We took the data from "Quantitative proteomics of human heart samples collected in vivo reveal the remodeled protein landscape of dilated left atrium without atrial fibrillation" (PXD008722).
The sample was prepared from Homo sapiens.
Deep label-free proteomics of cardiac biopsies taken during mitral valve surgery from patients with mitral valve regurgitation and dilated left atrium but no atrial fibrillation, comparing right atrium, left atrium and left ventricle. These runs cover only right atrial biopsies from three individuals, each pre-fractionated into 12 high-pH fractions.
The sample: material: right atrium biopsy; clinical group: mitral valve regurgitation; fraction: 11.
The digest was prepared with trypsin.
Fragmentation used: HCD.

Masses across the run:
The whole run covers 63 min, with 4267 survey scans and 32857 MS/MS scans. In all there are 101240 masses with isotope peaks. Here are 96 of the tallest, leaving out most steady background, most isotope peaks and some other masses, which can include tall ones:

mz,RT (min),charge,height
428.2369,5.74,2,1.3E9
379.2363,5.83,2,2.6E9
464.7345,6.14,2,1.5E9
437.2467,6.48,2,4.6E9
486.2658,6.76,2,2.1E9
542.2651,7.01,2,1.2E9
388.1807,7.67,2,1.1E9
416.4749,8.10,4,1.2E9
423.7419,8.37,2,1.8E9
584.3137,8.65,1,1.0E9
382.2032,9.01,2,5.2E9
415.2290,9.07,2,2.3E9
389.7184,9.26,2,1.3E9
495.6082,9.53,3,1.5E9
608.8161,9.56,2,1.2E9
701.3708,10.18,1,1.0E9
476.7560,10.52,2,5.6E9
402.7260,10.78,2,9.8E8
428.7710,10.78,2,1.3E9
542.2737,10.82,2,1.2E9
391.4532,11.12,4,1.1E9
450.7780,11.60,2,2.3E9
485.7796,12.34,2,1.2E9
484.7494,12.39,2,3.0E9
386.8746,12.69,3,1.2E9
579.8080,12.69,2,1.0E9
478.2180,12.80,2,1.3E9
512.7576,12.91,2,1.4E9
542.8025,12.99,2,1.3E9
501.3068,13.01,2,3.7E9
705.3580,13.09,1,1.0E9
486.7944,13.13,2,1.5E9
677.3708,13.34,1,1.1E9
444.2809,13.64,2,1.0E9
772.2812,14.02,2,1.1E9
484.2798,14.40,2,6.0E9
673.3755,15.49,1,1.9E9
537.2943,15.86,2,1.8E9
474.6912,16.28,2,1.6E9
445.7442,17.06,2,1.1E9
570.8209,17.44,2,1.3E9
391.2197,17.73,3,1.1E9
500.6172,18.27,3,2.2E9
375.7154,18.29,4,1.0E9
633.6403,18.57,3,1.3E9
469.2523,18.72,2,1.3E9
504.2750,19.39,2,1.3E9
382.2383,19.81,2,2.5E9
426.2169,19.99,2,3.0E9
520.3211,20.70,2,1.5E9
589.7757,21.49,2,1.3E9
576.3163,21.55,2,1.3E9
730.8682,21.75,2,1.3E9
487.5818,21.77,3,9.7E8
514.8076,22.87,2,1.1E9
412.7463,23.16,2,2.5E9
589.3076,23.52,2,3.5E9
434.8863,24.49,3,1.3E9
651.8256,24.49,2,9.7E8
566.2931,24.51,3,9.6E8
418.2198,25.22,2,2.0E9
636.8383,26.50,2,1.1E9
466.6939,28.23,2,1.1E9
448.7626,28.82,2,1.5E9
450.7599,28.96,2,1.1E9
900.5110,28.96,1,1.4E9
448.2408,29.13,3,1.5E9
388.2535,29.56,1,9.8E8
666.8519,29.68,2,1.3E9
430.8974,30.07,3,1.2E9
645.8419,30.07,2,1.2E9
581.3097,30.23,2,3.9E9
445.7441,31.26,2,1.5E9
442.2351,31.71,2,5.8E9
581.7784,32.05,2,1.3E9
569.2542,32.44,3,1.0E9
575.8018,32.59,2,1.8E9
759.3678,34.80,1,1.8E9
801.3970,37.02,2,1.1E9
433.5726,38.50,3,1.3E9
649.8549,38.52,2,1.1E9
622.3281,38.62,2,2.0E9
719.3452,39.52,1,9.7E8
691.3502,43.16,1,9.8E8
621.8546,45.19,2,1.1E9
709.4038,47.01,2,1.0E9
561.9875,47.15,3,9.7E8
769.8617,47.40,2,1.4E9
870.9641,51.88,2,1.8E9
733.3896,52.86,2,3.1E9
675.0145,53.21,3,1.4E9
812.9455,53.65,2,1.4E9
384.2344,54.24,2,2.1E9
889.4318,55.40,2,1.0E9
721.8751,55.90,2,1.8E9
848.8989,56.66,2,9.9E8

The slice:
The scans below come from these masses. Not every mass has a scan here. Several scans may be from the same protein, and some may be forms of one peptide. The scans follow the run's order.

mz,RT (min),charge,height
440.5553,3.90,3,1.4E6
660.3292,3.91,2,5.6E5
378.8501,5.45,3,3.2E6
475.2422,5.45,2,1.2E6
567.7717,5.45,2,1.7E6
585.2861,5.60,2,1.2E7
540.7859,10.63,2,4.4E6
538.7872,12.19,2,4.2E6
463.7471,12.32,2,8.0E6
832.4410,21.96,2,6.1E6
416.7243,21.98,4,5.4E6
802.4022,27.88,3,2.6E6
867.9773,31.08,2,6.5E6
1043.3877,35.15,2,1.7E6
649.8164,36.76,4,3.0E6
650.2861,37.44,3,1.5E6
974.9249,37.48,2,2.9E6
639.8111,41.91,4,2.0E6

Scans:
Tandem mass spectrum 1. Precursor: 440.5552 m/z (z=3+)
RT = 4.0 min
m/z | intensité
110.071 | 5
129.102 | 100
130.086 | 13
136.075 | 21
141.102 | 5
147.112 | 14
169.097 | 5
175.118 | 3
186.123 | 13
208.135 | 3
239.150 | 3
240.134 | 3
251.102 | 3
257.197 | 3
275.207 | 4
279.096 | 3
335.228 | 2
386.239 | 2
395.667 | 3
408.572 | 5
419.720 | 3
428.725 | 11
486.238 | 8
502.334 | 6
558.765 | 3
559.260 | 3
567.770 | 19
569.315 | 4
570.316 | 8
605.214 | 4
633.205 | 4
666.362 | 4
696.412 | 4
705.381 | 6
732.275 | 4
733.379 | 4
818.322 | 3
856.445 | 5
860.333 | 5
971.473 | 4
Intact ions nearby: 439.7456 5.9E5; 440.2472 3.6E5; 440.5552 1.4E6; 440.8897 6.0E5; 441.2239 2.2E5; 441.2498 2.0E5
Best candidate: GKYDC(+57.02)GHVQKK - confident, 99%
Identified fragments: 110.07 is imm(H) | 129.10 is y1-H2O | 130.09 is y1-NH3 | 136.08 is imm(Y) | 147.11 is y1 | 169.10 is b2-NH3 | 186.12 is b2 | 251.10 is int. YD-CO | 257.20 is y2-H2O | 275.21 is y2 | 279.10 is int. YD | 386.24 is y3-NH3 | 428.73 is y7++ | 486.24 is y8++ | 502.33 is y4 | 558.77 is y9-H2O++ | 559.26 is y9-NH3++ | 567.77 is y9++ | 696.41 is y6 | 818.32 is b7 | 856.45 is y7 | 971.47 is y8

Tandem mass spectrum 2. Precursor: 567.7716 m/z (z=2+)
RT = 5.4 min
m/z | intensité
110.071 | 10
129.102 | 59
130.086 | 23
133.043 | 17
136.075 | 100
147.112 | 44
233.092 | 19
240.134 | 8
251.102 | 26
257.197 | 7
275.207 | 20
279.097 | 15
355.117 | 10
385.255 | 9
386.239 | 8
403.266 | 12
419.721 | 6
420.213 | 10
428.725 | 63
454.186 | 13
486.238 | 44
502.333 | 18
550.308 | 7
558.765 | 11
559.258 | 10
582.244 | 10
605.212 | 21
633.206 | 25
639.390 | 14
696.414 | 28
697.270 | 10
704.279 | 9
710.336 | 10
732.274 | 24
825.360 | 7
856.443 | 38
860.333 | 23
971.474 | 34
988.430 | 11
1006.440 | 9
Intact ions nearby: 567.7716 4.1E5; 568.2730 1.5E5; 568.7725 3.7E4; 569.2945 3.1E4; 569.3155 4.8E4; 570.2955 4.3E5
Relative to scan 1, the neutral mass is about 185.12 Da lighter. Shared peaks include that scan's y1, y2, y4, y6, y7, y7++, y8 and y8++. Moved by the same mass: scan 1's b7 to 633.21 (b5 here).
Best candidate: YDC(+57.02)GHVQKK - confident, 99%
Identified fragments: 110.07 is imm(H) | 129.10 is y1-H2O | 130.09 is y1-NH3 | 133.04 is imm(C(cam)) | 136.08 is imm(Y) | 147.11 is y1 | 251.10 is a2 | 257.20 is y2-H2O | 275.21 is y2 | 279.10 is b2 | 355.12 is int. C(+57.02)GH | 385.26 is y3-H2O | 386.24 is y3-NH3 | 403.27 is y3 | 420.21 is y7-NH3++ | 428.73 is y7++ | 454.19 is int. C(+57.02)GHV | 486.24 is y8++ | 502.33 is y4 | 558.77 is parent-H2O++ | 559.26 is parent-NH3++ | 605.21 is a5 | 633.21 is b5 | 639.39 is y5 | 696.41 is y6 | 704.28 is a6 | 732.27 is b6 | 856.44 is y7 | 860.33 is b7 | 971.47 is y8 | 988.43 is b8

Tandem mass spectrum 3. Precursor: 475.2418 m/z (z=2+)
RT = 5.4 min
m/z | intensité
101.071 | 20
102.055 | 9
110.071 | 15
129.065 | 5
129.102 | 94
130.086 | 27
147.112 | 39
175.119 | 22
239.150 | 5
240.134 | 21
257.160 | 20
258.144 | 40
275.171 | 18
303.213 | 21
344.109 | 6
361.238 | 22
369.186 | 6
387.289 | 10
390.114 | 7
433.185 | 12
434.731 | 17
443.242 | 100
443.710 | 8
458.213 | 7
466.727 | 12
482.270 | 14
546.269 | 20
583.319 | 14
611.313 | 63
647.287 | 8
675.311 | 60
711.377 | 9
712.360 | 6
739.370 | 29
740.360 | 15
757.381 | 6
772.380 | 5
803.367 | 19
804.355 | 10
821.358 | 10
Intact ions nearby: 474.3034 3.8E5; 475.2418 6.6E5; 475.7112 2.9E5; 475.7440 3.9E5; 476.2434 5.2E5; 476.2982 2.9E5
Best candidate: RM(+15.99)ELEQK - confident, 99%
Identified fragments: 101.07 is imm(Q) | 102.06 is imm(E) | 129.10 is y1-H2O | 130.09 is y1-NH3 | 147.11 is y1 | 257.16 is y2-H2O | 258.14 is y2-NH3 | 275.17 is y2 | 369.19 is b3-CH4SO | 433.19 is b3 | 443.24 is parent-CH4SO++ | 466.73 is parent-NH3++ | 482.27 is b4-CH4SO | 546.27 is b4 | 611.31 is b5-CH4SO | 675.31 is b5 | 739.37 is b6-CH4SO | 803.37 is b6

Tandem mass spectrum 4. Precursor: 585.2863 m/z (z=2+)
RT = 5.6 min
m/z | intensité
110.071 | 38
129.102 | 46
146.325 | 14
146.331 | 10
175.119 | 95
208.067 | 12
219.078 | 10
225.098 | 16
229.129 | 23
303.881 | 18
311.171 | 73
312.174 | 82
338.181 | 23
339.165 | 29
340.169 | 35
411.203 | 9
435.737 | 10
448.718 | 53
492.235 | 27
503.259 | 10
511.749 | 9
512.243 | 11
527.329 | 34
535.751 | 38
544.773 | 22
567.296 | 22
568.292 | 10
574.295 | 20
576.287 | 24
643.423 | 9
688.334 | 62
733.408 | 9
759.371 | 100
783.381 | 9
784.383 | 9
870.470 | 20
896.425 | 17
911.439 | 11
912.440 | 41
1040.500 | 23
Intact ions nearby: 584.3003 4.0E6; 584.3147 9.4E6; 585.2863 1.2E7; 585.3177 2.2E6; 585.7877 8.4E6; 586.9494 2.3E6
Best candidate: VSSHANAAQER - confident, 99%
Identified fragments: 110.07 is imm(H) | 175.12 is y1 | 225.10 is int. SH | 411.20 is b4 | 448.72 is y8++ | 492.24 is y9++ | 503.26 is y4 | 535.75 is y10++ | 574.30 is y5 | 576.29 is parent-H2O++ | 688.33 is y6 | 759.37 is y7 | 896.43 is y8

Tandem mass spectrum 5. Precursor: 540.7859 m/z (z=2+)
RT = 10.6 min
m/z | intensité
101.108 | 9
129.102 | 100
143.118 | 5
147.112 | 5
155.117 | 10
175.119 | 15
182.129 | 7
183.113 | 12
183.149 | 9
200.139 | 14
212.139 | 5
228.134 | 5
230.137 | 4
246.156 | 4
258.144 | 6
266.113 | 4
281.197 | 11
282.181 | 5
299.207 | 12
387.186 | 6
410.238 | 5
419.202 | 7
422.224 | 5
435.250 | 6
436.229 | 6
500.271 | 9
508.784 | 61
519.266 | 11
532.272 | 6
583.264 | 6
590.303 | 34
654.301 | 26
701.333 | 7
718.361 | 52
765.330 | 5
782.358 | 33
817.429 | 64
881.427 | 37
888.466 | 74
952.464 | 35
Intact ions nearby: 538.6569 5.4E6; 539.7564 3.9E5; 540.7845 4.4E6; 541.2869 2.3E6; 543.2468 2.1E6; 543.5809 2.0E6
Best candidate: KAVQAM(+15.99)W(+3.99)AR - probable, 90%
Identified fragments: 101.11 is a1 | 175.12 is y1 | 182.13 is b2-H2O | 183.11 is b2-NH3 | 200.14 is b2 | 246.16 is y2 | 281.20 is b3-H2O | 282.18 is b3-NH3 | 299.21 is b3 | 410.24 is b4-NH3 | 419.20 is y3-NH3 | 436.23 is y3 | 508.78 is parent-CH4SO++ | 519.27 is y4-CH4SO | 532.27 is parent-NH3++ | 583.26 is y4 | 590.30 is y5-CH4SO | 654.30 is y5 | 718.36 is y6-CH4SO | 765.33 is y6-NH3 | 782.36 is y6 | 817.43 is y7-CH4SO | 881.43 is y7 | 888.47 is y8-CH4SO | 952.46 is y8

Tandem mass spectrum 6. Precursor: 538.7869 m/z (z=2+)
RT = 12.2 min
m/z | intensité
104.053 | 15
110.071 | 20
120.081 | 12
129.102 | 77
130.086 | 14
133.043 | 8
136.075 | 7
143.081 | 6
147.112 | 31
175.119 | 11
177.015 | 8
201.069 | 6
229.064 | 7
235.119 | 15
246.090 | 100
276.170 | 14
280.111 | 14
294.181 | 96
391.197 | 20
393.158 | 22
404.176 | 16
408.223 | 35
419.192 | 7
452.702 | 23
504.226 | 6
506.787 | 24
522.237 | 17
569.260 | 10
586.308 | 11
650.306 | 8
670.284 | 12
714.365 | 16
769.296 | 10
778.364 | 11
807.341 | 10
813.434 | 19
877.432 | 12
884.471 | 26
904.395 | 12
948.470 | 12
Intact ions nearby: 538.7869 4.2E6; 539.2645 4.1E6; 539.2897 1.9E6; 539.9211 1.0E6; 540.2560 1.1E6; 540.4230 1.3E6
Compared with scan 5, this peptide measures about 4.00 Da lighter. The peaks in common include scan 5's y1. Moved by the same mass: scan 5's y5 to 650.31, y6 to 778.36, y7 to 877.43, y8 to 948.47.
Best candidate: KAVQAM(+15.99)WAR - probable, 90%
Identified fragments: 104.05 is imm(M) | 175.12 is y1 | 506.79 is parent-CH4SO++ | 586.31 is y5-CH4SO | 650.31 is y5 | 714.37 is y6-CH4SO | 778.36 is y6 | 813.43 is y7-CH4SO | 877.43 is y7 | 884.47 is y8-CH4SO | 948.47 is y8

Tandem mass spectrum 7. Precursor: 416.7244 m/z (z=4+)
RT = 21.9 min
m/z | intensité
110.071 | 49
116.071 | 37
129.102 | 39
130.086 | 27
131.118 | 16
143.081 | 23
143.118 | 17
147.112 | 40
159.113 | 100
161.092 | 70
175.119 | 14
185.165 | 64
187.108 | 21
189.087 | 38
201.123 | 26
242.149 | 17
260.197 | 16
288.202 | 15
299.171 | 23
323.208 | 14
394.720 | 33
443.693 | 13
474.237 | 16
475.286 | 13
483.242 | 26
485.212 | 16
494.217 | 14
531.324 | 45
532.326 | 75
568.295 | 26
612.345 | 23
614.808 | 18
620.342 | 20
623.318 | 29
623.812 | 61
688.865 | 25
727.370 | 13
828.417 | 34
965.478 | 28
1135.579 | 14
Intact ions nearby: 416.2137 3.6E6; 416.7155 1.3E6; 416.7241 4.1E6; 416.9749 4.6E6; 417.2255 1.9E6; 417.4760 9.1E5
Best candidate: TSVIQGIHTDHNTLK - confident, 99%
Identified fragments: 110.07 is imm(H) | 129.10 is y1-H2O | 130.09 is y1-NH3 | 147.11 is y1 | 159.11 is int. SV-CO | 161.09 is a2 | 187.11 is int. SV | 189.09 is b2 | 242.15 is int. IQ | 260.20 is y2 | 299.17 is int. IQG | 474.24 is y8-H2O++ | 475.29 is y4 | 483.24 is y8++ | 568.30 is y10++ | 612.35 is y5 | 623.32 is y11-H2O++ | 623.81 is y11-NH3++ | 688.87 is y12++ | 727.37 is y6 | 828.42 is y7 | 965.48 is y8 | 1135.58 is y10

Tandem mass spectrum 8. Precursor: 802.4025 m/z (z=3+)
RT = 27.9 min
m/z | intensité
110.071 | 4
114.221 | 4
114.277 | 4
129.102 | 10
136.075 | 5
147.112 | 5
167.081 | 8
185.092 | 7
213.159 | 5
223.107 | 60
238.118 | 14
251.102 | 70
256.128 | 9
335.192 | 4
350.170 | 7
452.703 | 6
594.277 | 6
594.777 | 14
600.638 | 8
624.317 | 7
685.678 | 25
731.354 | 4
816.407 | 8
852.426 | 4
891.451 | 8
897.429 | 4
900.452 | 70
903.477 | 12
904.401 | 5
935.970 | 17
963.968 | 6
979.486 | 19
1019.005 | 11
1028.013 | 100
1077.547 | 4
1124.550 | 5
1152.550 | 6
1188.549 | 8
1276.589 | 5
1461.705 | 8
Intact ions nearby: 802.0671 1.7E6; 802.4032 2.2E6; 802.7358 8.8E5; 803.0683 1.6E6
Best candidate: SYVPSAPAGLGKEEDAGRFHSTK via the M+1 peak - confident, 99%
Identified fragments: 110.07 is imm(H) | 129.10 is y1-H2O | 136.08 is imm(Y) | 147.11 is y1 | 167.08 is int. PS-H2O | 185.09 is int. PS | 223.11 is a2 | 238.12 is int. PSA-H2O | 251.10 is b2 | 256.13 is int. PSA | 335.19 is y3 | 350.17 is b3 | 685.68 is y20+++ | 731.35 is y13++ | 816.41 is y15++ | 891.45 is y17-H2O++ | 900.45 is y17++ | 903.48 is y8 | 935.97 is y18++ | 979.49 is y19++ | 1019.01 is y20-H2O++ | 1028.01 is y20++ | 1077.55 is y21++ | 1276.59 is y11 | 1461.71 is y13

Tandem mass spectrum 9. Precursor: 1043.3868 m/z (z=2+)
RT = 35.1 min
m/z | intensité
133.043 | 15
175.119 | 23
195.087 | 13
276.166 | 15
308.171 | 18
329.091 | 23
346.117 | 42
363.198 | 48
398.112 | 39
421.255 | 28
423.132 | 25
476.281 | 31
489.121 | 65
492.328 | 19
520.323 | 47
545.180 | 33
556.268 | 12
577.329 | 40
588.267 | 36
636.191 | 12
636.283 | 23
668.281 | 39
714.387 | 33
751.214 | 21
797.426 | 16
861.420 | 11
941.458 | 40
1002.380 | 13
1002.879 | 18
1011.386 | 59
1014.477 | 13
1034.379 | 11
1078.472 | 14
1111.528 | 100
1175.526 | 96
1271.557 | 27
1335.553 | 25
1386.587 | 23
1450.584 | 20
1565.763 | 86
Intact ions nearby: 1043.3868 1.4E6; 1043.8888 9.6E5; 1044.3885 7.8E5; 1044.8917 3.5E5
Best candidate: C(+39.99)ANC(+57.02)FDC(+57.02)PGC(+57.02)M(+15.99)HTLSTR - likely, 70%
Identified fragments: 133.04 is imm(C(cam)) | 175.12 is y1 | 276.17 is y2 | 329.09 is b3 | 346.12 is int. ANC(+57.02) | 363.20 is y3 | 423.13 is int. C(+57.02)FD | 476.28 is y4 | 489.12 is b4 | 556.27 is y10-CH4SO++ | 577.33 is y5 | 588.27 is y10++ | 636.19 is b5 | 636.28 is y11-CH4SO++ | 668.28 is y11++ | 714.39 is y6 | 751.21 is b6 | 797.43 is y7-CH4SO | 861.42 is y7 | 1011.39 is parent-CH4SO++ | 1014.48 is y9-CH4SO | 1034.38 is parent-H2O++ | 1078.47 is y9 | 1111.53 is y10-CH4SO | 1175.53 is y10 | 1271.56 is y11-CH4SO | 1335.55 is y11 | 1386.59 is y12-CH4SO | 1450.58 is y12

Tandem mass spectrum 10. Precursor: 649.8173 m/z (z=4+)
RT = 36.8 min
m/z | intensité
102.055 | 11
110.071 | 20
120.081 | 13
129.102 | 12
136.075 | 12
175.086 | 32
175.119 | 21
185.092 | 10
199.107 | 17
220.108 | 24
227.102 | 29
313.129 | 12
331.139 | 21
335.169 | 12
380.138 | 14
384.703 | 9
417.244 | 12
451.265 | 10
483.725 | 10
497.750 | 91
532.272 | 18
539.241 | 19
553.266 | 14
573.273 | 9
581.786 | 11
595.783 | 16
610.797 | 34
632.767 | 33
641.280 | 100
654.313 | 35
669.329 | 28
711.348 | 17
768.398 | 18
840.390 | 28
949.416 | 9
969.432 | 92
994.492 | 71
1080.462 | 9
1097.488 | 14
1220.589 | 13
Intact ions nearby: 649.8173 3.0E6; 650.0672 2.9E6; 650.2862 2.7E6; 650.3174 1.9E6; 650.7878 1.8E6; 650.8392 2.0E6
Best candidate: C(+39.99)VHGKGPTEQLVSPEPEVHDIER - likely, 70%
Identified fragments: 102.06 is imm(E) | 110.07 is imm(H) | 175.12 is y1 | 185.09 is int. SP | 199.11 is int. PT | 227.10 is int. PE | 335.17 is y5++ | 380.14 is b3 | 384.70 is y6++ | 417.24 is y3 | 497.75 is y8++ | 532.27 is y4 | 539.24 is b10++ | 553.27 is y9-H2O++ | 595.78 is b11++ | 610.80 is y10++ | 654.31 is y11++ | 669.33 is y5 | 768.40 is y6 | 949.42 is b9 | 994.49 is y8 | 1220.59 is y10

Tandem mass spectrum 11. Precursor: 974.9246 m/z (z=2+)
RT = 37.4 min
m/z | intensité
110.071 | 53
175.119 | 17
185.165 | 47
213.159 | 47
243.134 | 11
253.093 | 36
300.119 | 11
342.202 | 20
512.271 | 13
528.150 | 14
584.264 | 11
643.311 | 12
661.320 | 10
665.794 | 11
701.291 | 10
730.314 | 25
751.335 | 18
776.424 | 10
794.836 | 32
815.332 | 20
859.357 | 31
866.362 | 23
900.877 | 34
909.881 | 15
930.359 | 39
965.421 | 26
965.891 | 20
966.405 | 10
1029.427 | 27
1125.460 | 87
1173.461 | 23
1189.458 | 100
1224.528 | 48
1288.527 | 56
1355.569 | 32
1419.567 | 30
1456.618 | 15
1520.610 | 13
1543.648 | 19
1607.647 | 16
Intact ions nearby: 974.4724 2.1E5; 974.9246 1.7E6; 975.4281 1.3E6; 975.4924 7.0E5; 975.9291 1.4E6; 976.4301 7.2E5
Best candidate: VLESTMVC(+57.02)VDNSEYM(+15.99)R - confident, 99%
Identified fragments: 175.12 is y1 | 185.17 is a2 | 213.16 is b2 | 243.13 is int. LE | 342.20 is b3 | 512.27 is b5-H2O | 643.31 is b6-H2O | 661.32 is b6 | 701.29 is y5 | 751.34 is y6-CH4SO | 815.33 is y6 | 866.36 is y7-CH4SO | 930.36 is y7 | 966.41 is parent-NH3++ | 1029.43 is y8 | 1125.46 is y9-CH4SO | 1189.46 is y9 | 1224.53 is y10-CH4SO | 1288.53 is y10 | 1355.57 is y11-CH4SO | 1419.57 is y11 | 1456.62 is y12-CH4SO | 1520.61 is y12 | 1543.65 is y13-CH4SO | 1607.65 is y13

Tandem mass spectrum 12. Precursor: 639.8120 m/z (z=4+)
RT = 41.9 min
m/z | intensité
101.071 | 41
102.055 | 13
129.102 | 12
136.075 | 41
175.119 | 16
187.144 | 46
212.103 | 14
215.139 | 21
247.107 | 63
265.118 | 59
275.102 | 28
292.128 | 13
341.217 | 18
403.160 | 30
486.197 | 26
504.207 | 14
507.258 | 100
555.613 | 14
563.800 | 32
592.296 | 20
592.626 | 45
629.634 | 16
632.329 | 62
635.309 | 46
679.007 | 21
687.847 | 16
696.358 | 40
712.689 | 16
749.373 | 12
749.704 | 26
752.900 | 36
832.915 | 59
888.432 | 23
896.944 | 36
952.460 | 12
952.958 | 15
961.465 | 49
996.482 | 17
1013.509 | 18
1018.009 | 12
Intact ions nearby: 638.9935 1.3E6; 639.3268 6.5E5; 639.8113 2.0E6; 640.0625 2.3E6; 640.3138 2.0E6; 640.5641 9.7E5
Best candidate: EYQTLEQC(+57.02)LQHIPVNEENRR - confident, 99%
Identified fragments: 101.07 is imm(Q) | 102.06 is a1 | 136.08 is imm(Y) | 175.12 is y1 | 187.14 is int. TL-CO | 215.14 is int. TL | 265.12 is a2 | 275.10 is b2-H2O | 292.13 is int. YQ | 403.16 is b3-H2O | 504.21 is b4-H2O | 507.26 is y8++ | 555.61 is y13+++ | 563.80 is y9++ | 632.33 is y10++ | 679.01 is y16+++ | 687.85 is y11-NH3++ | 696.36 is y11++ | 712.69 is y17+++ | 752.90 is y12++ | 832.92 is y13++ | 888.43 is y14-NH3++ | 896.94 is y14++ | 952.46 is y15-H2O++ | 952.96 is y15-NH3++ | 961.47 is y15++ | 996.48 is y8-NH3 | 1013.51 is y8 | 1018.01 is y16++

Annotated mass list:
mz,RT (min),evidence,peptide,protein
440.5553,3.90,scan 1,GKYDC(+57.02)GHVQKK,MRPS12
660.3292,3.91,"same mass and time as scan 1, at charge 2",GKYDC(+57.02)GHVQKK,MRPS12
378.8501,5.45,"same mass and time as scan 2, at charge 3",YDC(+57.02)GHVQKK,MRPS12
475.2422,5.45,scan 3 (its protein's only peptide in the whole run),RM(+15.99)ELEQK,GRAMD4 (rests on one peptide)
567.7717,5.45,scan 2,YDC(+57.02)GHVQKK,MRPS12
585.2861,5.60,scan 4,VSSHANAAQER,CAVIN3
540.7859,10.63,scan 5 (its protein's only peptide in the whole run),KAVQAM(+15.99)W(+3.99)AR,CYGB (rests on one peptide)
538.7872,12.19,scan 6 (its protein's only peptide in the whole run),KAVQAM(+15.99)WAR,CYGB (rests on one peptide)
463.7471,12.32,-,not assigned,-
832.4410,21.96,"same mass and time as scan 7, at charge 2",TSVIQGIHTDHNTLK,LYRM7
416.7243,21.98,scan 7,TSVIQGIHTDHNTLK,LYRM7
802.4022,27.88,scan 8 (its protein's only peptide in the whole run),SYVPSAPAGLGKEEDAGRFHSTK via the M+1 peak,GRAMD4 (rests on one peptide)
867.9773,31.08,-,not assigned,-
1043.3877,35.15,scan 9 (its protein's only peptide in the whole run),C(+39.99)ANC(+57.02)FDC(+57.02)PGC(+57.02)M(+15.99)HTLSTR (uncertain),"DCTN4, if the peptide is right (rests on one peptide)"
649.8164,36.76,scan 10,C(+39.99)VHGKGPTEQLVSPEPEVHDIER (uncertain),"PPM1A, if the peptide is right"
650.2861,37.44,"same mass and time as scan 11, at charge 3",VLESTMVC(+57.02)VDNSEYM(+15.99)R,PSMD4
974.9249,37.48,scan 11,VLESTMVC(+57.02)VDNSEYM(+15.99)R,PSMD4
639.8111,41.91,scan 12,EYQTLEQC(+57.02)LQHIPVNEENRR,MTRF1

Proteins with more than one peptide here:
- Scans 1 and 2: 2 peptides of Small ribosomal subunit protein uS12m (MRPS12, O15235). These scans cover residues 128-138 of its 138 residues.
- Scans 3 and 8: 2 peptides of GRAM domain-containing protein 4 (GRAMD4, Q6IC98). These scans cover residues 121-127 and 421-443 of its 578 residues.